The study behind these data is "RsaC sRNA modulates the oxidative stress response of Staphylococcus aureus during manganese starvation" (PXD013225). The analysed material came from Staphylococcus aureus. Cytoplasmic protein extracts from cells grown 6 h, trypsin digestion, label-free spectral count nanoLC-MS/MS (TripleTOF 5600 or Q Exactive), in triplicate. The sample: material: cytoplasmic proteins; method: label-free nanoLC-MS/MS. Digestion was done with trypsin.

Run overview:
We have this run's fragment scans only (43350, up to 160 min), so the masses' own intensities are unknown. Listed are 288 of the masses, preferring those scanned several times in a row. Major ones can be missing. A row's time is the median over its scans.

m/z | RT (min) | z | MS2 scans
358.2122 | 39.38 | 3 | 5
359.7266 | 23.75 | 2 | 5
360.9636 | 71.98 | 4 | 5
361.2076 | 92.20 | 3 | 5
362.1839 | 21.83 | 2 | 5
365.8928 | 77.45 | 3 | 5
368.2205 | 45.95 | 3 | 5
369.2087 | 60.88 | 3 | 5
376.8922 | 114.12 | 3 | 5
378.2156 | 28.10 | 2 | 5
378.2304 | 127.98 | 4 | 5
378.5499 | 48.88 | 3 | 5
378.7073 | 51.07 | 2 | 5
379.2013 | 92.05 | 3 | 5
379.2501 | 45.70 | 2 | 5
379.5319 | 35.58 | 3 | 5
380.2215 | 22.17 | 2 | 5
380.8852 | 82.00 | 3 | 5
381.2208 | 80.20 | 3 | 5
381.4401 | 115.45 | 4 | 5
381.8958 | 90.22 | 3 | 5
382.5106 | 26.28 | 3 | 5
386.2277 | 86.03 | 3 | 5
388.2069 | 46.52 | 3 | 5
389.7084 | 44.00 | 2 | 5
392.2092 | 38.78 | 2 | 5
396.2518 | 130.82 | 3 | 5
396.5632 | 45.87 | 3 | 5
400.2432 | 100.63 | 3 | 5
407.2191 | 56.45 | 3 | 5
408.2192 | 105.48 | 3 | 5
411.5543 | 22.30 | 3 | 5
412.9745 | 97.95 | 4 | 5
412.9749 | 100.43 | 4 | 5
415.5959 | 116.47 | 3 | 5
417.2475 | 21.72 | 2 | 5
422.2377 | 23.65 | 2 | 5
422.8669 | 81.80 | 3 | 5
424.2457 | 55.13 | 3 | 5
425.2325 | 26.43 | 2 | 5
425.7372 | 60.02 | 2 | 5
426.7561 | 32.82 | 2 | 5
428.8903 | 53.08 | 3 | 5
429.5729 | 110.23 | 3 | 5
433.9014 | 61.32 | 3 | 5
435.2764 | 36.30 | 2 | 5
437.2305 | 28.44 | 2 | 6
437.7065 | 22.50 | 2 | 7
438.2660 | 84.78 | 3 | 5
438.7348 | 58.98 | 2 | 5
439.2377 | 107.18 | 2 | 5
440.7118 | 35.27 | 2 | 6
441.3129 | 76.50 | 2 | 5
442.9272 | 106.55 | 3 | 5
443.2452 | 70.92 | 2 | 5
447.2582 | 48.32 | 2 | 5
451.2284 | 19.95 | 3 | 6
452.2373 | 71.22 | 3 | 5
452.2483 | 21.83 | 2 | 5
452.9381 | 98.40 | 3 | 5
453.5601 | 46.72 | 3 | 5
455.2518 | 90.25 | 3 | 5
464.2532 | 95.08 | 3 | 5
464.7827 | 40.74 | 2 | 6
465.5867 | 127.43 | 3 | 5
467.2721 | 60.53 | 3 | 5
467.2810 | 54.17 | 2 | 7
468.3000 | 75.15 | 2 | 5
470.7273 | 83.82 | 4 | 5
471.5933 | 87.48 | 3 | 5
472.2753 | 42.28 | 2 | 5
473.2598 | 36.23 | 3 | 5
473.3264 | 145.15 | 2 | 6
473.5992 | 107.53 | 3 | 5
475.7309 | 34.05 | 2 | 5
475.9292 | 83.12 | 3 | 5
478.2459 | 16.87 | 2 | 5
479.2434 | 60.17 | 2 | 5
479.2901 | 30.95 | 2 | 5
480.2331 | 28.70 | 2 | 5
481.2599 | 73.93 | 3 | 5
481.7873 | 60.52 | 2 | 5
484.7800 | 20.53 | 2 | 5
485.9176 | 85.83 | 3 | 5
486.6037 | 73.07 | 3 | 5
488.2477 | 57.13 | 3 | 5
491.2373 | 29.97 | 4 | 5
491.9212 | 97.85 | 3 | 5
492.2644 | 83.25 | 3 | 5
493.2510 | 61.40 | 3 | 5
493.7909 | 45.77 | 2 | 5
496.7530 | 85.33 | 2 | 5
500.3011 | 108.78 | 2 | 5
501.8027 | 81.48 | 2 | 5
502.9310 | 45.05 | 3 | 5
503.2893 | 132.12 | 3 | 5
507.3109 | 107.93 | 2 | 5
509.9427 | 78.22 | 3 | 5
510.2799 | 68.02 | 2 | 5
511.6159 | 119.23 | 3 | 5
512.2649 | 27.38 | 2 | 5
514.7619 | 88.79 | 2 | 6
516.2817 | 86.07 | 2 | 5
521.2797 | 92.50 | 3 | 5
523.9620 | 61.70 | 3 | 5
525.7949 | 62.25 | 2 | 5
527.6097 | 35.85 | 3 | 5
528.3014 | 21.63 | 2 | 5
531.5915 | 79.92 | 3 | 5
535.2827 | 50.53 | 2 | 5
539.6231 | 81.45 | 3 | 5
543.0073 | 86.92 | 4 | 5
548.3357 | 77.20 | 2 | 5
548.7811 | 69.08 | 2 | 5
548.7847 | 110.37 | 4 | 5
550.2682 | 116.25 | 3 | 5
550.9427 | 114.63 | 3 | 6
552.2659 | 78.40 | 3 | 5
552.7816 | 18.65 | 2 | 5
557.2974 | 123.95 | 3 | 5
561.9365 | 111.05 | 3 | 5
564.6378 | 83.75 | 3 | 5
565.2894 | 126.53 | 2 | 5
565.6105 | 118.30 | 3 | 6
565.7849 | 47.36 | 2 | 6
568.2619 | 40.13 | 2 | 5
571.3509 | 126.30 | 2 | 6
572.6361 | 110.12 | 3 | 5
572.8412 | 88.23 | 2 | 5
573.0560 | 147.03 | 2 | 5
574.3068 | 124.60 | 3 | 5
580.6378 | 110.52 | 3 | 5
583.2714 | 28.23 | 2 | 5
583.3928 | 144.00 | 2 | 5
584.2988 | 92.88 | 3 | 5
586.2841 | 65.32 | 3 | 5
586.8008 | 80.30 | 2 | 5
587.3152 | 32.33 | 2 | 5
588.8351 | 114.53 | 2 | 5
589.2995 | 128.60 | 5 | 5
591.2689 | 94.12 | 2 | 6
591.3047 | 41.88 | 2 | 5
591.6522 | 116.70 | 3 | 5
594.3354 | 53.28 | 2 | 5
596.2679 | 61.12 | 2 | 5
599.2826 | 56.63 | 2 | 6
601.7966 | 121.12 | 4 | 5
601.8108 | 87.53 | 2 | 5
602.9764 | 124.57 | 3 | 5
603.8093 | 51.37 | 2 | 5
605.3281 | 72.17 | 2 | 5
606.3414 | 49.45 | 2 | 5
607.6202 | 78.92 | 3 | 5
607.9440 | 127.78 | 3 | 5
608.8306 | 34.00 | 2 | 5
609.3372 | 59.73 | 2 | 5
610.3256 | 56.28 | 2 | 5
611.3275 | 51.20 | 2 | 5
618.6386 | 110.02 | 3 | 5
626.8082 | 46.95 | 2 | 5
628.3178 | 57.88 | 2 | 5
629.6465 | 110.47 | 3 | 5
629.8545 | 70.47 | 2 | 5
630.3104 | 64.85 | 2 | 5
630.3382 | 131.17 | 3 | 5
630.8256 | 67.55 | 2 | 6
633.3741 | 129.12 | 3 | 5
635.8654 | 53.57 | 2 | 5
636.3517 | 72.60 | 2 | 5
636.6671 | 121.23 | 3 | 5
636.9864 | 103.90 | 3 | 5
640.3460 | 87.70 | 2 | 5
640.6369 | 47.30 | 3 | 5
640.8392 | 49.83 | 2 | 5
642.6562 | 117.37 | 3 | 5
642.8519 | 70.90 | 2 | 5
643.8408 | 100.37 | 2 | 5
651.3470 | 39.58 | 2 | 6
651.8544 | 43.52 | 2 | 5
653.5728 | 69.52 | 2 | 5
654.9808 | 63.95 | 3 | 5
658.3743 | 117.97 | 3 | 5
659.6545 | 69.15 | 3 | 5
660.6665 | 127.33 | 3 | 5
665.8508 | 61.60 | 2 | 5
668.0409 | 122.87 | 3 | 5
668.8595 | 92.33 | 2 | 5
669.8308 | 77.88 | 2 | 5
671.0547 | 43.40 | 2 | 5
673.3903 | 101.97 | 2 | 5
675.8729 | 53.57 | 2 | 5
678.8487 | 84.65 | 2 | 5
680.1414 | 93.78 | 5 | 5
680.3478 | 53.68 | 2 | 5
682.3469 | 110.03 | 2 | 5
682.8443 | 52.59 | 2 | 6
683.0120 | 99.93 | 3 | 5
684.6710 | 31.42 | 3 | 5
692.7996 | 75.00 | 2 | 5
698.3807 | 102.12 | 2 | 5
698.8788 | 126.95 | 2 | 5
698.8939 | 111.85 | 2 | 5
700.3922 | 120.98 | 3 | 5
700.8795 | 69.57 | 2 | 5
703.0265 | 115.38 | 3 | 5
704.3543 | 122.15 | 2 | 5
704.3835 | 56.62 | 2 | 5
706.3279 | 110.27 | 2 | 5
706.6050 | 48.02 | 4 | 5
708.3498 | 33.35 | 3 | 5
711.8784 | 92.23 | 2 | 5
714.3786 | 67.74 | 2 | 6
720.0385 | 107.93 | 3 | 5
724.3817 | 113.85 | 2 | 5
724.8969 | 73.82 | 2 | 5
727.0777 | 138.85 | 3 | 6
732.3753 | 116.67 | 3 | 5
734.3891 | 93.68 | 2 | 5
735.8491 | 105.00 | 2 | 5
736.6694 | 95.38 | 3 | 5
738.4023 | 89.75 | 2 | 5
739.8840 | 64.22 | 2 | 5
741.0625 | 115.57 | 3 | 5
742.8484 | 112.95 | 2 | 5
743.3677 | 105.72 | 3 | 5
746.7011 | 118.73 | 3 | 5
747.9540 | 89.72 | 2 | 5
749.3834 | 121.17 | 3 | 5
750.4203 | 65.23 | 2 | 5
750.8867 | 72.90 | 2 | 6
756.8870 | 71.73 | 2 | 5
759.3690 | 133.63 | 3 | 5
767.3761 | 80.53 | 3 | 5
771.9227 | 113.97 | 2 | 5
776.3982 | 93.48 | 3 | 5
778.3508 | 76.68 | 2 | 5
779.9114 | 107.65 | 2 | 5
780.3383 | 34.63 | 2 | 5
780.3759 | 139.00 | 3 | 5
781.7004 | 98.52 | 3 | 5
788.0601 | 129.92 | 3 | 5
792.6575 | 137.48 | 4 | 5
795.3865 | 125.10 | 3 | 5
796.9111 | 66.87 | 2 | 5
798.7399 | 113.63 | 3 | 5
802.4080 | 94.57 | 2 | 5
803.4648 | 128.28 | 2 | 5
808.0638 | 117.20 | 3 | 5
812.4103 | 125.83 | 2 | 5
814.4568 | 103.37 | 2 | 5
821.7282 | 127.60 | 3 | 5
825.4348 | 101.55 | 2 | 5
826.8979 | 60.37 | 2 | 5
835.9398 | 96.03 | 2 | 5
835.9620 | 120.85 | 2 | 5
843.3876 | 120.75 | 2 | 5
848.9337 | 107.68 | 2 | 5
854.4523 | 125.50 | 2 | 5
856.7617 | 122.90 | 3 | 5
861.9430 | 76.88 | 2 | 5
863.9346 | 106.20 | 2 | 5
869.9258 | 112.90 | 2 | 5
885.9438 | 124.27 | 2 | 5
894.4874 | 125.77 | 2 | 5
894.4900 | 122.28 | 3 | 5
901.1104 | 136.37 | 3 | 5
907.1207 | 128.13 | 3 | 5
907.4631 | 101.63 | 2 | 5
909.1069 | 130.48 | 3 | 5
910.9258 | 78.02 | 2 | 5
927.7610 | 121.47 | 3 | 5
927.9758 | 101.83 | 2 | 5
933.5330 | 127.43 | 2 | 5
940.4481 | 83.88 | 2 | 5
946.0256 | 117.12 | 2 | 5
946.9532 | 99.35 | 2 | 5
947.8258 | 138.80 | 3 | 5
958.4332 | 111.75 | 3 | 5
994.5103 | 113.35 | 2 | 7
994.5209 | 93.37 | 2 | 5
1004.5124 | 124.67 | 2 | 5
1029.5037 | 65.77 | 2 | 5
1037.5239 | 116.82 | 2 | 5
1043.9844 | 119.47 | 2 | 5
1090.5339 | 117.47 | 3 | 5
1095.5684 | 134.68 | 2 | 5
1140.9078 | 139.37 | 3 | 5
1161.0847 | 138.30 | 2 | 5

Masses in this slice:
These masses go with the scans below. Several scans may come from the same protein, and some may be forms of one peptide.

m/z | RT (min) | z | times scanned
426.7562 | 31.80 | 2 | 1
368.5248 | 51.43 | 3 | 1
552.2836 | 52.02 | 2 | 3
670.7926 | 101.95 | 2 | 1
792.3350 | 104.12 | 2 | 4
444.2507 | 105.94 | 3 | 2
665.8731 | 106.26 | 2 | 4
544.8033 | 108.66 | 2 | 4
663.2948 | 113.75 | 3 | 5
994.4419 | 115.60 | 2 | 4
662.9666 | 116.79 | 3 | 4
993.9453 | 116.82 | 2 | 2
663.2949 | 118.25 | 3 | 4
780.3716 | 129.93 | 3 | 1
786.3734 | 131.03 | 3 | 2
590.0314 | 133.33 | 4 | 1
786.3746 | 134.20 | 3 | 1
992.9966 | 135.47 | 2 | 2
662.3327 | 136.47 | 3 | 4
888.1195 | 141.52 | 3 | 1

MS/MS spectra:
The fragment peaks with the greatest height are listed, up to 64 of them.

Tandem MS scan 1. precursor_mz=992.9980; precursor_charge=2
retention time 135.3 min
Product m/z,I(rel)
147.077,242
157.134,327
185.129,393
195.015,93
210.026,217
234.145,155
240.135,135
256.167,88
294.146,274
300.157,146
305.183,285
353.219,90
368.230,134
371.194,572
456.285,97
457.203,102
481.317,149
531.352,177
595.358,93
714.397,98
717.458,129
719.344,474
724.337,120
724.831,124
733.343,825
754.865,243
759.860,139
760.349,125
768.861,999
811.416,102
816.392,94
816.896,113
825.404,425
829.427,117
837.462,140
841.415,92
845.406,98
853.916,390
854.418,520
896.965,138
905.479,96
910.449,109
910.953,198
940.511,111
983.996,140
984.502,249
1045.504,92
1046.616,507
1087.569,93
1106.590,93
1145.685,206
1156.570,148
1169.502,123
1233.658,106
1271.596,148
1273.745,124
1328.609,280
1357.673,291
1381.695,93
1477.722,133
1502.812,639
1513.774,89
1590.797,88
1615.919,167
Possible sequences:
#1 KPAALNMDVTDDGHAIGLF, probability 99%
Identified fragments:
* 714.40 = y7
* 829.43 = y8 +D
* 1045.50 = y10 +TD
* 368.23 = b4
* 481.32 = b5 +L
* 595.36 = b6 +N
* 841.42 = b8 +MD
* 1156.57 = b11 +VTD
* 1271.60 = b12 +D
* 1328.61 = b13 +G
* 733.34 = b14++ +H
* 768.86 = b15++ +A
* 825.40 = b16++ +I
* 853.92 = b17++ +G
* 910.45 = b18++ +L
* 811.42 = y8-H2O
* 724.34 = b14-H2O++
* 724.83 = b14-NH3++
* 759.86 = b15-H2O++
* 760.35 = b15-NH3++
* 816.39 = b16-H2O++
* 816.90 = b16-NH3++
* 845.41 = b17-NH3++
* 984.00 = p-H2O++
* 240.14 = int PAA
* 353.22 = int PAAL
* 854.42 = b17++ isotope
* 910.95 = b18++ isotope
* 984.50 = p-H2O++ isotope
Probable second peptide in the scan: AIADINNQVSELSVLIASK/2 at m/z 993.05, with b2 185.13, y2 234.15, b3 256.17, y3 305.18, b4 371.19, y5 531.35, y10 1046.62, y11 1145.69, y12 1273.75

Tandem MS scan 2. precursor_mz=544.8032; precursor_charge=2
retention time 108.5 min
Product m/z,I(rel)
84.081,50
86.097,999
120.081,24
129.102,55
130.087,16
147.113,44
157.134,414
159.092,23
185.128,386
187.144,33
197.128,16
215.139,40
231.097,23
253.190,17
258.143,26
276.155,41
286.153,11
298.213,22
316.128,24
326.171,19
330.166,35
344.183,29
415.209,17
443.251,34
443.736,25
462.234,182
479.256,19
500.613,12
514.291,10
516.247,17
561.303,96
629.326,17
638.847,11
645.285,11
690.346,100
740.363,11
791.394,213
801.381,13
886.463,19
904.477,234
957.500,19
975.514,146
Possible sequences:
#1 IALTEVWEK, probability 99%
Identified fragments:
* 147.11 = y1 +K
* 276.16 = y2 +E
* 462.23 = y3 +W
* 561.30 = y4 +V
* 690.35 = y5 +E
* 791.39 = y6 +T
* 904.48 = y7 +L
* 975.51 = y8 +A
* 185.13 = b2 +IA
* 298.21 = b3 +L
* 129.10 = y1-H2O
* 130.09 = y1-NH3
* 258.14 = y2-H2O
* 886.46 = y7-H2O
* 443.74 = y7-H2O++
* 957.50 = y8-H2O
* 479.26 = y8-H2O++
* 157.13 = a2
* 187.14 = int LT-CO
* 197.13 = int LT-H2O
* 215.14 = int LT
* 231.10 = int TE
* 286.15 = int VW
* 316.13 = int WE
* 326.17 = int LTE-H2O
* 330.17 = int TEV
* 344.18 = int LTE
* 443.25 = int LTEV
* 516.25 = int TEVW
* 84.08 = imm(K-NH3)
* 86.10 = imm(L/I)
* 159.09 = imm(W)

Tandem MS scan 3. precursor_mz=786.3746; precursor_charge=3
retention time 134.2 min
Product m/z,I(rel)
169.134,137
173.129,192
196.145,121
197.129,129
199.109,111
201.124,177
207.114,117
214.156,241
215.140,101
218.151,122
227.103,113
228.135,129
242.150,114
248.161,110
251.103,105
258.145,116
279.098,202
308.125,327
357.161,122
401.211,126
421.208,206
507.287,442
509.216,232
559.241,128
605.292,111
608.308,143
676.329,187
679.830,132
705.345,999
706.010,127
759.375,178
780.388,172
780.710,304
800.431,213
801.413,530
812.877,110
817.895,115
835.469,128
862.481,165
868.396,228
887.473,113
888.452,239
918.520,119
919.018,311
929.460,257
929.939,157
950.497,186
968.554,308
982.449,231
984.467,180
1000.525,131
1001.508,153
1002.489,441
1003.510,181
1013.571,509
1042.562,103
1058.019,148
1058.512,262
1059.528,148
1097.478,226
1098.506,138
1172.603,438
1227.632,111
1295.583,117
Possible sequences:
#1 QLKQFKEN[+0.9840]GWDNYPVC[+57.0215]MAK, probability 80%
#2 anything else, probability 20%
Identified fragments:
* 218.15 = y2 +AK
* 509.22 = y4 +C[+57.0215]M
* 705.35 = y6 +PV
* 868.40 = y7 +Y
* 982.45 = y8 +N
* 1097.48 = y9 +D
* 242.15 = b2 +QL
* 201.12 = y2-NH3
* 1000.53 = b8-NH3
* 679.83 = b11-NH3++
* 817.90 = b13-H2O++
* 214.16 = a2
* 780.71 = p-NH3+++
* 357.16 = int PVC[+57.0215]
* 559.24 = int PVC[+57.0215]MA

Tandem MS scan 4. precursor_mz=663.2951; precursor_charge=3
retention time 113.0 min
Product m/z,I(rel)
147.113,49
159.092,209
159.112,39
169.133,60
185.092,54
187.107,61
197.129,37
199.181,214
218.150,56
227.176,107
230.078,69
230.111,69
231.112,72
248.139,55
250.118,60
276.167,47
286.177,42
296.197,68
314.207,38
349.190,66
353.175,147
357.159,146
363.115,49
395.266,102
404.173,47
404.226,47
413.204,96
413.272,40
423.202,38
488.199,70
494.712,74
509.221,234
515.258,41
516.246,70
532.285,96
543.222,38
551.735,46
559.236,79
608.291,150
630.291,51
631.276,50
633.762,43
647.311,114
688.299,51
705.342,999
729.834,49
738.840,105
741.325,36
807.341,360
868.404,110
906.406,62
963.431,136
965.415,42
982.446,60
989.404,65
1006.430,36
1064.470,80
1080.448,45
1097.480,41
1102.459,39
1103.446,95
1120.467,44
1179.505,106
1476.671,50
Possible sequences:
#1 QFKEN[+0.9840]GWDNYPVC[+57.0215]MAK, probability 95%
Identified fragments:
* 147.11 = y1 +K
* 218.15 = y2 +A
* 349.19 = y3 +M
* 509.22 = y4 +C[+57.0215]
* 608.29 = y5 +V
* 705.34 = y6 +P
* 353.18 = y6++
* 868.40 = y7 +Y
* 982.45 = y8 +N
* 1097.48 = y9 +D
* 404.23 = b3 +QFK
* 1006.43 = b8
* 1120.47 = b9 +N
* 965.42 = y8-NH3
* 1080.45 = y9-NH3
* 515.26 = b4-H2O
* 516.25 = b4-NH3
* 630.29 = b5-H2O
* 631.28 = b5-NH3
* 688.30 = b6-NH3
* 989.40 = b8-NH3
* 494.71 = b8-H2O++
* 1102.46 = b9-H2O
* 1103.45 = b9-NH3
* 551.74 = b9-H2O++
* 633.76 = b10-NH3++
* 248.14 = a2
* 169.13 = int PV-CO
* 197.13 = int PV
* 230.08 = int DN
* 357.16 = int PVC[+57.0215]
* 363.12 = int C[+57.0215]MA
* 488.20 = int PVC[+57.0215]M
* 559.24 = int PVC[+57.0215]MA
* 159.09 = imm(W)

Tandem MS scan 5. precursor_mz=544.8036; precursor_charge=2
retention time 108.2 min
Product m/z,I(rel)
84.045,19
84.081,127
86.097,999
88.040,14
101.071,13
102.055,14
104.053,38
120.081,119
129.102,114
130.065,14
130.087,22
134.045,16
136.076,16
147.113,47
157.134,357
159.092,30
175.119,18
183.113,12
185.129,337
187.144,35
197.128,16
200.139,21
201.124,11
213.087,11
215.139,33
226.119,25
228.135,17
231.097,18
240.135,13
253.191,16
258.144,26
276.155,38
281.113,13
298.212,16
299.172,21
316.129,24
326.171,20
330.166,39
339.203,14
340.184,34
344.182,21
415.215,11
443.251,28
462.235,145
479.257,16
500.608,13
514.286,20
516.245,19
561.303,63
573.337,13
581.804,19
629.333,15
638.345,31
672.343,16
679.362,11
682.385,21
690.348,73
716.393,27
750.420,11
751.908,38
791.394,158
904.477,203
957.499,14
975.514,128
Same precursor as scan 2 and at about the same time. Recurring here: scan 2's y1, y2, y3, y4, y5, y6, y7 and y8.
Possible sequences:
#1 IALTEVWEK, probability 99%
Identified fragments:
* 147.11 = y1 +K
* 276.16 = y2 +E
* 462.24 = y3 +W
* 561.30 = y4 +V
* 690.35 = y5 +E
* 791.39 = y6 +T
* 904.48 = y7 +L
* 975.51 = y8 +A
* 185.13 = b2 +IA
* 298.21 = b3 +L
* 129.10 = y1-H2O
* 130.09 = y1-NH3
* 258.14 = y2-H2O
* 957.50 = y8-H2O
* 479.26 = y8-H2O++
* 157.13 = a2
* 187.14 = int LT-CO
* 197.13 = int LT-H2O
* 213.09 = int TE-H2O
* 215.14 = int LT
* 231.10 = int TE
* 316.13 = int WE
* 326.17 = int LTE-H2O
* 330.17 = int TEV
* 344.18 = int LTE
* 415.22 = int ALTE
* 443.25 = int LTEV
* 516.25 = int TEVW
* 84.05 = imm(E-H2O)
* 84.08 = imm(K-NH3)
* 86.10 = imm(L/I)
* 102.06 = imm(E)
* 159.09 = imm(W)

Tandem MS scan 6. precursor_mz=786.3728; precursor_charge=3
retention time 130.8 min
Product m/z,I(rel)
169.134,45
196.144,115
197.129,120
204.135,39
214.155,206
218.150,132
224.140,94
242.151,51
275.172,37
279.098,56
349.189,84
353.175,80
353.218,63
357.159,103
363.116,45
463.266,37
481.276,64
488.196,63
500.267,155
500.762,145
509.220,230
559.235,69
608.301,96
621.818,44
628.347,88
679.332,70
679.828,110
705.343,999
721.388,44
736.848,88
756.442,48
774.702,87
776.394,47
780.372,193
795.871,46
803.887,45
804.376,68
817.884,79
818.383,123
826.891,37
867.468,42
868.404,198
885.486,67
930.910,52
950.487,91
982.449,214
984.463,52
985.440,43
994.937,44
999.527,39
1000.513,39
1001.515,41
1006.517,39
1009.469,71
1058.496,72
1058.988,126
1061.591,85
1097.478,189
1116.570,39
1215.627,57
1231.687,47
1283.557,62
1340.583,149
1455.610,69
Compared with scan 4, the neutral mass is about 369.23 Da heavier. Recurring here: scan 4's y2, y3, y4, y6, y6++, y7, y8 and y9.
Possible sequences:
#1 QLKQFKEN[+0.9840]GWDNYPVC[+57.0215]MAK, probability 95%
Identified fragments:
* 218.15 = y2 +AK
* 349.19 = y3 +M
* 509.22 = y4 +C[+57.0215]
* 705.34 = y6 +PV
* 353.18 = y6++
* 868.40 = y7 +Y
* 982.45 = y8 +N
* 1097.48 = y9 +D
* 1283.56 = y10 +W
* 1340.58 = y11 +G
* 1455.61 = y12 +N[+0.9840]
* 1058.50 = y17++
* 242.15 = b2 +QL
* 826.89 = b13++
* 985.44 = y16-H2O++
* 224.14 = b2-H2O
* 353.22 = b3-NH3
* 481.28 = b4-NH3
* 628.35 = b5-NH3
* 756.44 = b6-NH3
* 885.49 = b7-NH3
* 999.53 = b8-H2O
* 1000.51 = b8-NH3
* 500.27 = b8-H2O++
* 500.76 = b8-NH3++
* 621.82 = b10-H2O++
* 679.33 = b11-H2O++
* 679.83 = b11-NH3++
* 736.85 = b12-NH3++
* 817.88 = b13-H2O++
* 818.38 = b13-NH3++
* 214.16 = a2
* 780.37 = p-H2O+++
* 169.13 = int PV-CO
* 197.13 = int PV
* 357.16 = int PVC[+57.0215]
* 363.12 = int C[+57.0215]MA
* 559.24 = int PVC[+57.0215]MA
* 1001.52 = b8-NH3 isotope

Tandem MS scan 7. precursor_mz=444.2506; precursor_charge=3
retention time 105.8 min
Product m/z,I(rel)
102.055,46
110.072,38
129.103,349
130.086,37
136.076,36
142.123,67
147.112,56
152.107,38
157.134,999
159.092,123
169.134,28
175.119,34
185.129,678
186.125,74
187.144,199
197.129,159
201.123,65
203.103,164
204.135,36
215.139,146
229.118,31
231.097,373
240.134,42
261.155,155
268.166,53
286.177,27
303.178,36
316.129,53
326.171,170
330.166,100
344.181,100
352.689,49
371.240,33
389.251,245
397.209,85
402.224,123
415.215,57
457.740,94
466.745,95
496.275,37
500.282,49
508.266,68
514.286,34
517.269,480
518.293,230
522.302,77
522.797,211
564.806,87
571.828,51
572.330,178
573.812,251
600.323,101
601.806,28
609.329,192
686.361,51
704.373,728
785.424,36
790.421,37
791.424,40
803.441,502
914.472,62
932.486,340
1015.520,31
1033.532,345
Relative to scan 5, this peptide measures about 242.14 Da heavier. The peaks in common include that scan's b2 and y1. Moved by the same mass: that scan's y2 to 518.29 (y5 here), y3 to 704.37 (y6 here), y4 to 803.44 (y7 here), y5 to 932.49 (y8 here), y6 to 1033.53 (y9 here).
Possible sequences:
#1 IALTEVWEKGGK, probability 99%
Identified fragments:
* 147.11 = y1 +K
* 204.14 = y2 +G
* 261.16 = y3 +G
* 389.25 = y4 +K
* 518.29 = y5 +E
* 704.37 = y6 +W
* 352.69 = y6++
* 803.44 = y7 +V
* 402.22 = y7++
* 932.49 = y8 +E
* 466.75 = y8++
* 1033.53 = y9 +T
* 517.27 = y9++
* 573.81 = y10++ +L
* 609.33 = y11++ +A
* 185.13 = b2 +IA
* 129.10 = y1-H2O
* 130.09 = y1-NH3
* 186.13 = y2-H2O
* 371.24 = y4-H2O
* 500.28 = y5-H2O
* 686.36 = y6-H2O
* 785.42 = y7-H2O
* 914.47 = y8-H2O
* 457.74 = y8-H2O++
* 1015.52 = y9-H2O
* 508.27 = y9-H2O++
* 564.81 = y10-H2O++
* 600.32 = y11-H2O++
* 157.13 = a2
* 187.14 = int LT-CO
* 197.13 = int LT-H2O
* 201.12 = int EV-CO
* 203.10 = int TE-CO
* 215.14 = int LT
* 229.12 = int EV
* 231.10 = int TE
* 268.17 = int ALT-H2O
* 286.18 = int ALT
* 316.13 = int WE
* 326.17 = int LTE-H2O
* 330.17 = int TEV
* 344.18 = int LTE
* 102.06 = imm(E)
* 159.09 = imm(W)

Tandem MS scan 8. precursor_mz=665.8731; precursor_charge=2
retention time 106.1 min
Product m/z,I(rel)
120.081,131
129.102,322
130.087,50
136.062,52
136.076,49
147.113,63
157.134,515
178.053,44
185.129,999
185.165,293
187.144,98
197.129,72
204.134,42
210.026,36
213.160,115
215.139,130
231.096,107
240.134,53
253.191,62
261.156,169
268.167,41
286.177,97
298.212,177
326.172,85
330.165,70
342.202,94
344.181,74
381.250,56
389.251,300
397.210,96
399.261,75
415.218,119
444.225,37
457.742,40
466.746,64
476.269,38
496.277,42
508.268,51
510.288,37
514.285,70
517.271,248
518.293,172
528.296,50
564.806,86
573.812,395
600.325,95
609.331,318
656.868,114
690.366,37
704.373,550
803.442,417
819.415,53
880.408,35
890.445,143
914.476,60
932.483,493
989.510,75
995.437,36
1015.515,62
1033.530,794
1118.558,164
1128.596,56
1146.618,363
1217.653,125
Same neutral mass as scan 7, at another charge and at about the same time. Shared peaks include scan 7's y6, y7, y8, y8++, y9, y9++, y10++ and y11++.
Possible sequences:
#1 IALTEVWEKGGK, probability 99%
Identified fragments:
* 147.11 = y1 +K
* 204.13 = y2 +G
* 261.16 = y3 +G
* 389.25 = y4 +K
* 518.29 = y5 +E
* 704.37 = y6 +W
* 803.44 = y7 +V
* 932.48 = y8 +E
* 466.75 = y8++
* 1033.53 = y9 +T
* 517.27 = y9++
* 1146.62 = y10 +L
* 573.81 = y10++
* 1217.65 = y11 +A
* 609.33 = y11++
* 185.13 = b2 +IA
* 298.21 = b3 +L
* 399.26 = b4 +T
* 129.10 = y1-H2O
* 130.09 = y1-NH3
* 914.48 = y8-H2O
* 457.74 = y8-H2O++
* 1015.52 = y9-H2O
* 508.27 = y9-H2O++
* 1128.60 = y10-H2O
* 564.81 = y10-H2O++
* 600.33 = y11-H2O++
* 381.25 = b4-H2O
* 510.29 = b5-H2O
* 157.13 = a2
* 656.87 = p-H2O++
* 187.14 = int LT-CO
* 197.13 = int LT-H2O
* 215.14 = int LT
* 231.10 = int TE
* 268.17 = int ALT-H2O
* 286.18 = int ALT
* 326.17 = int LTE-H2O
* 330.17 = int TEV
* 344.18 = int LTE
* 415.22 = int ALTE
* 444.23 = int WEK

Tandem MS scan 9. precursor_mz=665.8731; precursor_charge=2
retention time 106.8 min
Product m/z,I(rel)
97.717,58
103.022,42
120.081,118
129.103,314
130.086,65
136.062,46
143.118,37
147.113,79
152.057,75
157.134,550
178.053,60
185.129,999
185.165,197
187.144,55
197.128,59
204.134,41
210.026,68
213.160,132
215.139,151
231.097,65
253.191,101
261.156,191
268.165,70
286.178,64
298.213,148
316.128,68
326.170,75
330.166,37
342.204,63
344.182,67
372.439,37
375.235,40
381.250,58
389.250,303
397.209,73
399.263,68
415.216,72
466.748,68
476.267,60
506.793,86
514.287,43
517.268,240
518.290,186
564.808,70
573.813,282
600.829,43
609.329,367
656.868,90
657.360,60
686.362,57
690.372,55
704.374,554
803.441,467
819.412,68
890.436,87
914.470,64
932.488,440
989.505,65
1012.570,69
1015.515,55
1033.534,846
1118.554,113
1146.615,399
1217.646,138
The same precursor as scan 8. Recurring here: that scan's y8, y8++, y9, y9++, y10, y10++, y11 and y11++.
Possible sequences:
#1 IALTEVWEKGGK, probability 99%
Identified fragments:
* 147.11 = y1 +K
* 204.13 = y2 +G
* 261.16 = y3 +G
* 389.25 = y4 +K
* 518.29 = y5 +E
* 704.37 = y6 +W
* 803.44 = y7 +V
* 932.49 = y8 +E
* 466.75 = y8++
* 1033.53 = y9 +T
* 517.27 = y9++
* 1146.62 = y10 +L
* 573.81 = y10++
* 1217.65 = y11 +A
* 609.33 = y11++
* 185.13 = b2 +IA
* 298.21 = b3 +L
* 399.26 = b4 +T
* 129.10 = y1-H2O
* 130.09 = y1-NH3
* 686.36 = y6-H2O
* 914.47 = y8-H2O
* 1015.52 = y9-H2O
* 564.81 = y10-H2O++
* 381.25 = b4-H2O
* 157.13 = a2
* 656.87 = p-H2O++
* 657.36 = p-NH3++
* 187.14 = int LT-CO
* 197.13 = int LT-H2O
* 215.14 = int LT
* 231.10 = int TE
* 268.17 = int ALT-H2O
* 286.18 = int ALT
* 316.13 = int WE
* 326.17 = int LTE-H2O
* 330.17 = int TEV
* 344.18 = int LTE
* 415.22 = int ALTE

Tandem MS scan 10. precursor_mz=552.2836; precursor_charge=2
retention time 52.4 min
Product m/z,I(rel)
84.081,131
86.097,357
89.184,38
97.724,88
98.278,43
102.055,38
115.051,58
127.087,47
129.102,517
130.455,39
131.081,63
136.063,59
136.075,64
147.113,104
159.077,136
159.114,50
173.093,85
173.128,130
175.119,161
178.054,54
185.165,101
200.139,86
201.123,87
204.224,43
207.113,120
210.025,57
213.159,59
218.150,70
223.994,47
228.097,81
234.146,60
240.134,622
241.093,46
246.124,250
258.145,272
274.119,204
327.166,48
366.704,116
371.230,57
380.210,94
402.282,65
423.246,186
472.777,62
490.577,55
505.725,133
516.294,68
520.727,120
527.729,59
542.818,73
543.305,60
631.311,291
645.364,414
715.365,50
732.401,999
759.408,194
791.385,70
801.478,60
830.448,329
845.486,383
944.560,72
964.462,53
Possible sequences:
#1 SWAKENNVR, probability 98%
Identified fragments:
* 175.12 = y1 +R
* 631.31 = y5
* 759.41 = y6 +K
* 380.21 = y6++
* 830.45 = y7 +A
* 274.12 = b2 +SW
* 246.12 = a2
* 84.08 = imm(K-NH3)
* 102.06 = imm(E)

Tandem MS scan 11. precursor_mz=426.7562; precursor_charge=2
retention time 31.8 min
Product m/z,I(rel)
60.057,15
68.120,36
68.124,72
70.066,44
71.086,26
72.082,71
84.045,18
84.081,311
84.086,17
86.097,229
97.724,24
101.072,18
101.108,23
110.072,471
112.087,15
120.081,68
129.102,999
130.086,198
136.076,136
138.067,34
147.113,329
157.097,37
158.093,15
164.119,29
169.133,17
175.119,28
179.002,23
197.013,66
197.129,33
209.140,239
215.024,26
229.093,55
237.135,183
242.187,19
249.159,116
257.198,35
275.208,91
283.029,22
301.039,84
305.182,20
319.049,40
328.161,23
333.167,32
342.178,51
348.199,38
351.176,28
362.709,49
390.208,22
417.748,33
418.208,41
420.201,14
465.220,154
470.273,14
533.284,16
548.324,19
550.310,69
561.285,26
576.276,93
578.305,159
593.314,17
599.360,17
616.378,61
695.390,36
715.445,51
Possible sequences:
#1 HVNNIKK, probability 99%
Identified fragments:
* 147.11 = y1 +K
* 275.21 = y2 +K
* 616.38 = y5 +NNI
* 715.45 = y6 +V
* 237.14 = b2 +HV
* 351.18 = b3 +N
* 465.22 = b4 +N
* 578.31 = b5 +I
* 129.10 = y1-H2O
* 130.09 = y1-NH3
* 257.20 = y2-H2O
* 333.17 = b3-H2O
* 209.14 = a2
* 550.31 = a5
* 417.75 = p-H2O++
* 229.09 = int NN
* 242.19 = int IK
* 328.16 = int VNN
* 342.18 = int NNI
* 470.27 = int NNIK
* 72.08 = imm(V)
* 84.08 = imm(K-NH3)
* 86.10 = imm(L/I)
* 101.11 = imm(K)
* 110.07 = imm(H)

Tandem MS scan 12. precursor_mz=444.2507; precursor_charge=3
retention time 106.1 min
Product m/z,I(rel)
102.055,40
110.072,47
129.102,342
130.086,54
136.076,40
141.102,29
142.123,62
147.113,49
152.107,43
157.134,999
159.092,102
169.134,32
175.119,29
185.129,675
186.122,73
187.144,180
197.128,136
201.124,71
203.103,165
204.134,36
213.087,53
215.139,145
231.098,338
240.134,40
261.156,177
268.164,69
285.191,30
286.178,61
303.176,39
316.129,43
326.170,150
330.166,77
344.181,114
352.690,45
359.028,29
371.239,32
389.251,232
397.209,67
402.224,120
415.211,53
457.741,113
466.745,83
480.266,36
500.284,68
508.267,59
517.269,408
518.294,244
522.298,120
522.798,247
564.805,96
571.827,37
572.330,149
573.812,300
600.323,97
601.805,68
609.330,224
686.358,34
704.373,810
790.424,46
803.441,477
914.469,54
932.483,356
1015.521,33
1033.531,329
The same precursor as scan 7 and at about the same time. The peaks in common include scan 7's y7, y7++, y8, y8++, y9, y9++, y10++ and y11++.
Possible sequences:
#1 IALTEVWEKGGK, probability 99%
Identified fragments:
* 147.11 = y1 +K
* 204.13 = y2 +G
* 261.16 = y3 +G
* 389.25 = y4 +K
* 518.29 = y5 +E
* 704.37 = y6 +W
* 352.69 = y6++
* 803.44 = y7 +V
* 402.22 = y7++
* 932.48 = y8 +E
* 466.75 = y8++
* 1033.53 = y9 +T
* 517.27 = y9++
* 573.81 = y10++ +L
* 609.33 = y11++ +A
* 185.13 = b2 +IA
* 129.10 = y1-H2O
* 130.09 = y1-NH3
* 186.12 = y2-H2O
* 371.24 = y4-H2O
* 500.28 = y5-H2O
* 686.36 = y6-H2O
* 344.18 = y6-NH3++
* 914.47 = y8-H2O
* 457.74 = y8-H2O++
* 1015.52 = y9-H2O
* 508.27 = y9-H2O++
* 564.81 = y10-H2O++
* 600.32 = y11-H2O++
* 157.13 = a2
* 187.14 = int LT-CO
* 197.13 = int LT-H2O
* 203.10 = int TE-CO
* 213.09 = int TE-H2O
* 215.14 = int LT
* 231.10 = int TE
* 268.16 = int ALT-H2O
* 286.18 = int ALT
* 316.13 = int WE
* 330.17 = int TEV
* 102.06 = imm(E)
* 159.09 = imm(W)

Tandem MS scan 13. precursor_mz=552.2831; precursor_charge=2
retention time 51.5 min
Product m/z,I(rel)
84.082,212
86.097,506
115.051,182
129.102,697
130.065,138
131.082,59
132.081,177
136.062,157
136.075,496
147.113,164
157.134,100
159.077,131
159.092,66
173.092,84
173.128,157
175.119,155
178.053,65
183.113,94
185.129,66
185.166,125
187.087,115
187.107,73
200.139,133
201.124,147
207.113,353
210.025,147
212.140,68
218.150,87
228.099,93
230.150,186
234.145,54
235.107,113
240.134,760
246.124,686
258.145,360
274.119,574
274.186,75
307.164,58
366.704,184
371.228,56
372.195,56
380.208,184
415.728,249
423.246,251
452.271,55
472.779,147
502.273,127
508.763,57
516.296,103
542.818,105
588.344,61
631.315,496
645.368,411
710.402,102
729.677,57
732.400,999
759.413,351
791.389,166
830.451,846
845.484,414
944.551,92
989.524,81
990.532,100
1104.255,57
Same precursor as scan 10. The peaks in common include that scan's b2, y1, y5, y6, y6++ and y7.
Possible sequences:
#1 SWAKENNVR, probability 99%
Identified fragments:
* 175.12 = y1 +R
* 274.19 = y2 +V
* 502.27 = y4 +NN
* 631.32 = y5 +E
* 759.41 = y6 +K
* 380.21 = y6++
* 830.45 = y7 +A
* 415.73 = y7++
* 508.76 = y8++ +W
* 274.12 = b2 +SW
* 246.12 = a2
* 84.08 = imm(K-NH3)
* 159.09 = imm(W)

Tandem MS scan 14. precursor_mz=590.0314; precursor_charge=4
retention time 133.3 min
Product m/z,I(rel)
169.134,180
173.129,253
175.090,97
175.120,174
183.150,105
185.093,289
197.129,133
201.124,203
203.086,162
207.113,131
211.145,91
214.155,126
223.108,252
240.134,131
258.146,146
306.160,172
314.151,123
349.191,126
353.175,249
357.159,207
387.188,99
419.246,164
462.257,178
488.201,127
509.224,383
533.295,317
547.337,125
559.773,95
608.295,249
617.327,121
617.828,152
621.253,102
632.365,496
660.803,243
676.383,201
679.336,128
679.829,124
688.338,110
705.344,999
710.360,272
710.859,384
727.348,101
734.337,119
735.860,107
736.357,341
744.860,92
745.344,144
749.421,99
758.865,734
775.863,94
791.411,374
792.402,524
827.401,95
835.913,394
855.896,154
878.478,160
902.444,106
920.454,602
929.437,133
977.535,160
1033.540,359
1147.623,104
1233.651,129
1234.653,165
The same neutral mass as scan 6, at another charge, but 2 min later. The peaks in common include scan 6's y3, y4, y6 and y6++.
Possible sequences:
#1 QLKQFKEN[+0.9840]GWDNYPVC[+57.0215]MAK, probability 75%
#2 anything else, probability 25%
Identified fragments:
* 349.19 = y3 +MAK
* 509.22 = y4 +C[+57.0215]
* 608.30 = y5 +V
* 705.34 = y6 +P
* 353.18 = y6++
* 688.34 = b11++
* 201.12 = y2-NH3
* 679.34 = b11-H2O++
* 679.83 = b11-NH3++
* 736.36 = b12-H2O++
* 214.16 = a2
* 357.16 = int PVC[+57.0215]
* 488.20 = int PVC[+57.0215]M

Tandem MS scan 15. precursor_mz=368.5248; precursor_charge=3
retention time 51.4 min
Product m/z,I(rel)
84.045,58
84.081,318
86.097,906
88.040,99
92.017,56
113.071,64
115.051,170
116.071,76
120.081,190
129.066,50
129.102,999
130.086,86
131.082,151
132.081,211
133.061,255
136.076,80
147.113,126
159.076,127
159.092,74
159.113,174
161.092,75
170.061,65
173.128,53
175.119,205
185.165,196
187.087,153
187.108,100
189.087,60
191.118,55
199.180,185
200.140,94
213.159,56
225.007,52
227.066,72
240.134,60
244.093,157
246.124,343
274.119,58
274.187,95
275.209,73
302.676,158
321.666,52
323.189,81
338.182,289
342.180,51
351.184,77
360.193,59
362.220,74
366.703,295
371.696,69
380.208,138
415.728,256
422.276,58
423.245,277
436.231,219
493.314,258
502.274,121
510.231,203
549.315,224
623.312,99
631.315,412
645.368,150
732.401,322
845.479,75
Same neutral mass as scan 10, at another charge. Recurring here: that scan's b2, y1, y5 and y6++.
Possible sequences:
#1 SWAKENNVR, probability 99%
Identified fragments:
* 175.12 = y1 +R
* 274.19 = y2 +V
* 502.27 = y4 +NN
* 631.32 = y5 +E
* 380.21 = y6++ +K
* 415.73 = y7++ +A
* 274.12 = b2 +SW
* 371.70 = y6-NH3++
* 246.12 = a2
* 84.05 = imm(E-H2O)
* 84.08 = imm(K-NH3)
* 159.09 = imm(W)

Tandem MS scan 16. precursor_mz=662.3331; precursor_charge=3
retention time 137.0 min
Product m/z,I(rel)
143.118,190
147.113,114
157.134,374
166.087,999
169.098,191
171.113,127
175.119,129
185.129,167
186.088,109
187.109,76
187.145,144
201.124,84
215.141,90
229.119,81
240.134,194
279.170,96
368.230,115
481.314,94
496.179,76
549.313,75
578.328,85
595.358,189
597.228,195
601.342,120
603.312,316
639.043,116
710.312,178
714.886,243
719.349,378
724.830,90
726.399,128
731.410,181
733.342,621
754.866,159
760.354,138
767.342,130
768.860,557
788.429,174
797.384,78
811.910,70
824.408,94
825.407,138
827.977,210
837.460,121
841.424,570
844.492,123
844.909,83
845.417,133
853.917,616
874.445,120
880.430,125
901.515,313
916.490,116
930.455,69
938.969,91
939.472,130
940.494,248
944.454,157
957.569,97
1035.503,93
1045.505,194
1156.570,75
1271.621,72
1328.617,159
The same neutral mass as scan 1, in a different charge state, but 2 min later. The peaks in common include that scan's b8, b11, b13, b14++, b15++, b16++, b17++ and y10.
Possible sequences:
#1 KPAALNMDVTDDGHAIGLF, probability 99%
Identified fragments:
* 166.09 = y1 +F
* 279.17 = y2 +L
* 944.45 = y9
* 1045.51 = y10 +T
* 844.91 = y16++
* 880.43 = y17++ +A
* 368.23 = b4
* 481.31 = b5 +L
* 595.36 = b6 +N
* 726.40 = b7 +M
* 841.42 = b8 +D
* 940.49 = b9 +V
* 1156.57 = b11 +TD
* 1328.62 = b13 +DG
* 733.34 = b14++ +H
* 768.86 = b15++ +A
* 825.41 = b16++ +I
* 853.92 = b17++ +G
* 578.33 = b6-NH3
* 824.41 = b8-NH3
* 724.83 = b14-NH3++
* 760.35 = b15-NH3++
* 143.12 = int IG-CO
* 157.13 = int AL-CO
* 169.10 = int PA
* 171.11 = int IG
* 185.13 = int AL
* 201.12 = int VT
* 240.13 = int PAA
* 845.42 = y16++ isotope

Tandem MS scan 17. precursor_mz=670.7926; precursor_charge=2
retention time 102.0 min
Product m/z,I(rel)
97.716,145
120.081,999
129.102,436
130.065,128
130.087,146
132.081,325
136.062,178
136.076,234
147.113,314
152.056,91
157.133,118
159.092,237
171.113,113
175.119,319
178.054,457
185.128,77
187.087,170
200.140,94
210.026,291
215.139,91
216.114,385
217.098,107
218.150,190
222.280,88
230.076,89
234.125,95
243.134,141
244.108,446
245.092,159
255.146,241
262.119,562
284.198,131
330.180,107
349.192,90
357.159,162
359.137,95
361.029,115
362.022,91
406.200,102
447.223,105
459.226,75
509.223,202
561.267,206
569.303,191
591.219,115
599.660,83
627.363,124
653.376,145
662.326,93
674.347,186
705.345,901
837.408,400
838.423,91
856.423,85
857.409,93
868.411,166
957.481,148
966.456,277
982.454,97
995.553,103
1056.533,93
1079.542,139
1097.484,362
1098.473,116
Compared with scan 4, the neutral mass is about 647.29 Da lighter. The peaks in common include that scan's y1, y2, y3, y4, y6, y7, y8 and y9. Shifted by that mass: scan 4's b8 to 359.14 (b3 here).
Possible sequences:
#1 GWDNYPVC[+57.0215]MAK, probability 99%
Identified fragments:
* 147.11 = y1 +K
* 218.15 = y2 +A
* 349.19 = y3 +M
* 509.22 = y4 +C[+57.0215]
* 705.35 = y6 +PV
* 868.41 = y7 +Y
* 982.45 = y8 +N
* 1097.48 = y9 +D
* 244.11 = b2 +GW
* 359.14 = b3 +D
* 129.10 = y1-H2O
* 130.09 = y1-NH3
* 200.14 = y2-H2O
* 216.11 = a2
* 357.16 = int PVC[+57.0215]
* 136.08 = imm(Y)
* 159.09 = imm(W)

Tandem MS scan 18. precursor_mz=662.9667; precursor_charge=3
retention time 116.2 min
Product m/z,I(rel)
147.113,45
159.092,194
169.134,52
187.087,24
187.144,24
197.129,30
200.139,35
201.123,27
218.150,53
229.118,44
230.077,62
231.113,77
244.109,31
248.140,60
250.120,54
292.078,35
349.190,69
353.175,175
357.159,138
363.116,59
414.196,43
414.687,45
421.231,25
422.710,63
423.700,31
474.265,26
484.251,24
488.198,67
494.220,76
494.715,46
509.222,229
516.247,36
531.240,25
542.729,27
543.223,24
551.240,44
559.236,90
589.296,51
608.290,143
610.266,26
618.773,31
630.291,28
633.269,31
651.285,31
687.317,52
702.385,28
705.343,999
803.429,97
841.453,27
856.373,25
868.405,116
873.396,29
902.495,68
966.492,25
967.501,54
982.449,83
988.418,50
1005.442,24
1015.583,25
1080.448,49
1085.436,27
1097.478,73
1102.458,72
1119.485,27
Compared with scan 4, the neutral mass is about 0.99 Da lighter. Recurring here: that scan's y3, y4, y5, y6, y6++, y7, y8 and y9. Shifted by that mass: that scan's b8 to 1005.44, b9 to 1119.49.
Possible sequences:
#1 QFKENGWDNYPVC[+57.0215]MAK, probability 99%
Identified fragments:
* 147.11 = y1 +K
* 218.15 = y2 +A
* 349.19 = y3 +M
* 509.22 = y4 +C[+57.0215]
* 608.29 = y5 +V
* 705.34 = y6 +P
* 353.18 = y6++
* 868.41 = y7 +Y
* 982.45 = y8 +N
* 1097.48 = y9 +D
* 1005.44 = b8
* 1119.49 = b9 +N
* 200.14 = y2-H2O
* 201.12 = y2-NH3
* 1080.45 = y9-NH3
* 516.25 = b4-NH3
* 630.29 = b5-NH3
* 873.40 = b7-NH3
* 988.42 = b8-NH3
* 494.22 = b8-H2O++
* 494.72 = b8-NH3++
* 1102.46 = b9-NH3
* 551.24 = b9-H2O++
* 633.27 = b10-NH3++
* 248.14 = a2
* 169.13 = int PV-CO
* 197.13 = int PV
* 230.08 = int DN
* 244.11 = int GW
* 292.08 = int C[+57.0215]M
* 357.16 = int PVC[+57.0215]
* 363.12 = int C[+57.0215]MA
* 488.20 = int PVC[+57.0215]M
* 559.24 = int PVC[+57.0215]MA
* 159.09 = imm(W)

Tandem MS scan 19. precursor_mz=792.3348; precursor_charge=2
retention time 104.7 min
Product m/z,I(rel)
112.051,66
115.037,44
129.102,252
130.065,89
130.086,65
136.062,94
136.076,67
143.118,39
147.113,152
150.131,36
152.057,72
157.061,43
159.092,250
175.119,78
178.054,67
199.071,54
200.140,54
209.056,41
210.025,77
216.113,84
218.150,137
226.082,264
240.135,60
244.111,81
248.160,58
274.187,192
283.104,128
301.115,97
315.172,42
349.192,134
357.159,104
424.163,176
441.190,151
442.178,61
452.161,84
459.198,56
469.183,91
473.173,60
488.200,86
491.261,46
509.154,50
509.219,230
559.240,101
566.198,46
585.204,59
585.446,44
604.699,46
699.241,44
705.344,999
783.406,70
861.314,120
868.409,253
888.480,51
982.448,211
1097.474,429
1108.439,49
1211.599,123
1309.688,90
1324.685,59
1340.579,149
Relative to scan 17, this peptide measures about 243.08 Da heavier. Recurring here: scan 17's y1, y2, y3, y4, y6, y7, y8 and y9.
Possible sequences:
#1 ENGWDNYPVC[+57.0215]MAK, probability 99%
Identified fragments:
* 147.11 = y1 +K
* 218.15 = y2 +A
* 349.19 = y3 +M
* 509.22 = y4 +C[+57.0215]
* 705.34 = y6 +PV
* 868.41 = y7 +Y
* 982.45 = y8 +N
* 1097.47 = y9 +D
* 1340.58 = y11 +GW
* 301.12 = b3 +ENG
* 129.10 = y1-H2O
* 130.09 = y1-NH3
* 200.14 = y2-H2O
* 226.08 = b2-H2O
* 283.10 = b3-H2O
* 469.18 = b4-H2O
* 699.24 = b6-NH3
* 861.31 = b7-H2O
* 357.16 = int PVC[+57.0215]
* 488.20 = int PVC[+57.0215]M
* 559.24 = int PVC[+57.0215]MA
* 136.08 = imm(Y)
* 159.09 = imm(W)

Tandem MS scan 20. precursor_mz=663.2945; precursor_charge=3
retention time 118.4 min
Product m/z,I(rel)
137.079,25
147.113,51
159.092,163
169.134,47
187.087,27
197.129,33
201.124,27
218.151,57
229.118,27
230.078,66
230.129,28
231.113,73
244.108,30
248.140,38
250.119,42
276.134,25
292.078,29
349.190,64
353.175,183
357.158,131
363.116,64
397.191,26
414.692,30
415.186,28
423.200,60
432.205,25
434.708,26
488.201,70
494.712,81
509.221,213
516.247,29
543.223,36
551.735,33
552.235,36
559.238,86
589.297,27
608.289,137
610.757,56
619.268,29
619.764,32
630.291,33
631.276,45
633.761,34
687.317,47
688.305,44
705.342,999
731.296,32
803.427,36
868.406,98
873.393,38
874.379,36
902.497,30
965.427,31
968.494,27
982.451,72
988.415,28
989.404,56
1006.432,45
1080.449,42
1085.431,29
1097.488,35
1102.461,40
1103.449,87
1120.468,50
Same precursor as scan 4, but 5 min later. Recurring here: that scan's y2, y3, y4, y5, y6, y6++, y7 and y8.
Possible sequences:
#1 QFKEN[+0.9840]GWDNYPVC[+57.0215]MAK, probability 99%
Identified fragments:
* 147.11 = y1 +K
* 218.15 = y2 +A
* 349.19 = y3 +M
* 509.22 = y4 +C[+57.0215]
* 608.29 = y5 +V
* 705.34 = y6 +P
* 353.18 = y6++
* 868.41 = y7 +Y
* 434.71 = y7++
* 982.45 = y8 +N
* 276.13 = b2 +QF
* 1006.43 = b8
* 1120.47 = b9 +N
* 201.12 = y2-NH3
* 965.43 = y8-NH3
* 1080.45 = y9-NH3
* 516.25 = b4-NH3
* 630.29 = b5-H2O
* 631.28 = b5-NH3
* 687.32 = b6-H2O
* 873.39 = b7-H2O
* 874.38 = b7-NH3
* 988.42 = b8-H2O
* 989.40 = b8-NH3
* 494.71 = b8-H2O++
* 1102.46 = b9-H2O
* 1103.45 = b9-NH3
* 551.74 = b9-H2O++
* 633.76 = b10-NH3++
* 248.14 = a2
* 169.13 = int PV-CO
* 197.13 = int PV
* 230.08 = int DN
* 244.11 = int GW
* 292.08 = int C[+57.0215]M
* 357.16 = int PVC[+57.0215]
* 363.12 = int C[+57.0215]MA
* 488.20 = int PVC[+57.0215]M
* 559.24 = int PVC[+57.0215]MA
* 159.09 = imm(W)
* 552.24 = b9-H2O++ isotope

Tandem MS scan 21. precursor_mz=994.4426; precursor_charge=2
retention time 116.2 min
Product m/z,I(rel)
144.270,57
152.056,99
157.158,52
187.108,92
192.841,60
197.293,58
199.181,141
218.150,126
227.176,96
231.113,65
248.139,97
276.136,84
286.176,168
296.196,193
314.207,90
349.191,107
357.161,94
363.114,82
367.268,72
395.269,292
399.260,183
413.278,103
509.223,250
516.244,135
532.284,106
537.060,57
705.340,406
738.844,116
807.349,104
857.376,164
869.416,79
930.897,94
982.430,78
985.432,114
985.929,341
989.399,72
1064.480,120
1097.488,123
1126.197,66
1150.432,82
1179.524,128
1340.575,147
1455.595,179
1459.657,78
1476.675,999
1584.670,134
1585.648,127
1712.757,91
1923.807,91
The same neutral mass as scan 4, in a different charge state, but 3 min later. The peaks in common include that scan's y2, y3, y4, y6, y8 and y9.
Possible sequences:
#1 QFKEN[+0.9840]GWDNYPVC[+57.0215]MAK, probability 99%
Identified fragments:
* 218.15 = y2 +AK
* 349.19 = y3 +M
* 509.22 = y4 +C[+57.0215]
* 705.34 = y6 +PV
* 982.43 = y8 +NY
* 1097.49 = y9 +D
* 1340.58 = y11 +GW
* 1455.60 = y12 +N[+0.9840]
* 1584.67 = y13 +E
* 1712.76 = y14 +K
* 276.14 = b2 +QF
* 516.24 = b4-NH3
* 989.40 = b8-NH3
* 248.14 = a2
* 985.43 = p-H2O++
* 985.93 = p-NH3++
* 357.16 = int PVC[+57.0215]
* 363.11 = int C[+57.0215]MA

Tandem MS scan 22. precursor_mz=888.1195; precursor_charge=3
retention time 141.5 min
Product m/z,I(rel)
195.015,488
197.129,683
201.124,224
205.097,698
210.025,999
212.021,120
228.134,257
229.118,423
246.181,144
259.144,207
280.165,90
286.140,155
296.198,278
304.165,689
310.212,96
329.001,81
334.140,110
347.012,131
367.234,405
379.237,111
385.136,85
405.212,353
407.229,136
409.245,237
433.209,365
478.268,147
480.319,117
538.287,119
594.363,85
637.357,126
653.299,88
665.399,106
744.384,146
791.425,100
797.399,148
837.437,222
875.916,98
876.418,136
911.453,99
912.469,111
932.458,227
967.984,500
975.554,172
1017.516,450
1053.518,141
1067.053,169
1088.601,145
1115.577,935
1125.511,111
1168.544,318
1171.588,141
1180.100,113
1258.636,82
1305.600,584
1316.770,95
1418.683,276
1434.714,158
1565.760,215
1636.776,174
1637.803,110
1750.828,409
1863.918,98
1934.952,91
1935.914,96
Possible sequences:
#1 FGVEPVVAINAFIHDTDAEVEYVK, probability 99%
Identified fragments:
* 246.18 = y2 +VK
* 409.25 = y3 +Y
* 538.29 = y4 +E
* 637.36 = y5 +V
* 837.44 = y7 +AE
* 1053.52 = y9 +TD
* 1168.54 = y10 +D
* 1305.60 = y11 +H
* 653.30 = y11++
* 1418.68 = y12 +I
* 1565.76 = y13 +F
* 1636.78 = y14 +A
* 1750.83 = y15 +N
* 875.92 = y15++
* 1863.92 = y16 +I
* 932.46 = y16++
* 1934.95 = y17 +A
* 967.98 = y17++
* 1017.52 = y18++ +V
* 1067.05 = y19++ +V
* 1115.58 = y20++ +P
* 1180.10 = y21++ +E
* 205.10 = b2 +FG
* 304.17 = b3 +V
* 433.21 = b4 +E
* 1258.64 = b23++
* 1171.59 = y21-NH3++
* 405.21 = a4
* 197.13 = int PV
* 201.12 = int VE-CO
* 228.13 = int IN
* 229.12 = int VE
* 286.14 = int GVE
* 296.20 = int PVV
* 367.23 = int PVVA
* 480.32 = int PVVAI
* 594.36 = int PVVAIN
* 876.42 = y15++ isotope

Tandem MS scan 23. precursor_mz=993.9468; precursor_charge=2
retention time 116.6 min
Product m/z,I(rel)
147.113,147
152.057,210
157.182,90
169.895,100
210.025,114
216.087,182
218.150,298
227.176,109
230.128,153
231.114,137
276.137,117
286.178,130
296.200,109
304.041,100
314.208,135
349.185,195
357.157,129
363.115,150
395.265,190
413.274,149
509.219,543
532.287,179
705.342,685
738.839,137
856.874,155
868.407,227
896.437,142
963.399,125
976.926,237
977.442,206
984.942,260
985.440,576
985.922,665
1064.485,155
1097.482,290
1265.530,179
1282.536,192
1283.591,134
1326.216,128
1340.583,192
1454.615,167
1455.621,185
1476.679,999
Same neutral mass as scan 18, in a different charge state and at about the same time. The peaks in common include scan 18's y1, y2, y3, y4, y6, y7 and y9.
Possible sequences:
#1 QFKENGWDNYPVC[+57.0215]MAK, probability 99%
Identified fragments:
* 147.11 = y1 +K
* 218.15 = y2 +A
* 349.19 = y3 +M
* 509.22 = y4 +C[+57.0215]
* 705.34 = y6 +PV
* 868.41 = y7 +Y
* 1097.48 = y9 +DN
* 1340.58 = y11 +GW
* 1454.62 = y12 +N
* 276.14 = b2 +QF
* 1282.54 = b10
* 1265.53 = b10-NH3
* 984.94 = p-H2O++
* 985.44 = p-NH3++
* 357.16 = int PVC[+57.0215]
* 363.12 = int C[+57.0215]MA
* 1455.62 = y12 isotope

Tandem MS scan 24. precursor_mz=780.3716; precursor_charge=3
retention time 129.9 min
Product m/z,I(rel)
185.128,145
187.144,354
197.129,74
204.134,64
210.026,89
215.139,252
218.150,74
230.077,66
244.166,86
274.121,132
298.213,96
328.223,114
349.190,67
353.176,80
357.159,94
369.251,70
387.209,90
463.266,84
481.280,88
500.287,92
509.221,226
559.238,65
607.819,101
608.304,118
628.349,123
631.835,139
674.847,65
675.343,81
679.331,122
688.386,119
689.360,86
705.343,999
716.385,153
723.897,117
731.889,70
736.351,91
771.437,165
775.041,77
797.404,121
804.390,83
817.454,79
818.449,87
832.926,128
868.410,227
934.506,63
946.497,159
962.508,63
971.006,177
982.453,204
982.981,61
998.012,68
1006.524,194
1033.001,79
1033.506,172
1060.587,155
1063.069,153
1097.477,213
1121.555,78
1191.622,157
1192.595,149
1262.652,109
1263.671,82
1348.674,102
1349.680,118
Against scan 6, the neutral mass is about 18.00 Da lighter. Shared peaks include that scan's y2, y3, y4, y6, y6++, y7, y8 and y9.
Possible sequences:
#1 [-17.0265]-QLKQFKENGWDNYPVC[+57.0215]MAK, probability 99%
Identified fragments:
* 218.15 = y2 +AK
* 349.19 = y3 +M
* 509.22 = y4 +C[+57.0215]
* 705.34 = y6 +PV
* 353.18 = y6++
* 868.41 = y7 +Y
* 982.45 = y8 +N
* 1097.48 = y9 +D
* 481.28 = b4
* 628.35 = b5 +F
* 679.33 = b11++
* 736.35 = b12++ +N
* 463.27 = b4-H2O
* 197.13 = a2
* 357.16 = int PVC[+57.0215]
* 559.24 = int PVC[+57.0215]MA

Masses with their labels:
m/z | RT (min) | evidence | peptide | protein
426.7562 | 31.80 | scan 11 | HVNNIKK | fhs
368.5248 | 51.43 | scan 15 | SWAKENNVR | fhs
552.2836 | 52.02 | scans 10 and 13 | SWAKENNVR | fhs
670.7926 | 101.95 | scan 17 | GWDNYPVC[+57.0215]MAK | fhs
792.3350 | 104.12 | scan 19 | ENGWDNYPVC[+57.0215]MAK | fhs
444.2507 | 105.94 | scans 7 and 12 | IALTEVWEKGGK | fhs
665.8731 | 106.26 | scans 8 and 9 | IALTEVWEKGGK | fhs
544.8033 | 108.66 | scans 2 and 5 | IALTEVWEK | fhs
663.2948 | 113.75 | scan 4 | QFKEN[+0.9840]GWDNYPVC[+57.0215]MAK | fhs
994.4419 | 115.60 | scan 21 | QFKEN[+0.9840]GWDNYPVC[+57.0215]MAK | fhs
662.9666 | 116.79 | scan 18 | QFKENGWDNYPVC[+57.0215]MAK | fhs
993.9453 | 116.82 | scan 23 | QFKENGWDNYPVC[+57.0215]MAK | fhs
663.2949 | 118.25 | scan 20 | QFKEN[+0.9840]GWDNYPVC[+57.0215]MAK | fhs
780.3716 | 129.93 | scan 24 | [-17.0265]-QLKQFKENGWDNYPVC[+57.0215]MAK | fhs
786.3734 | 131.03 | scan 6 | QLKQFKEN[+0.9840]GWDNYPVC[+57.0215]MAK | fhs
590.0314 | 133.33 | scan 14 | QLKQFKEN[+0.9840]GWDNYPVC[+57.0215]MAK (uncertain) | fhs, if the peptide is right
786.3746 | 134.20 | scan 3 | QLKQFKEN[+0.9840]GWDNYPVC[+57.0215]MAK (uncertain) | fhs, if the peptide is right
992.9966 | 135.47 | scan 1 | KPAALNMDVTDDGHAIGLF | fhs
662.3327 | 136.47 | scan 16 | KPAALNMDVTDDGHAIGLF | fhs
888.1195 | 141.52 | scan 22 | FGVEPVVAINAFIHDTDAEVEYVK | fhs

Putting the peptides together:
- Scans 1, 2, 4, 5, 6, 7, 8, 9, 10, 11, 12, 13, 15, 16, 17, 18, 19, 20, 21, 22, 23 and 24: 10 peptides of Formate--tetrahydrofolate ligase (fhs, Q99TD2). These scans cover residues 363-414, 469-487 and 537-555 of its 555 residues. Scans 3 and 14 may belong here too.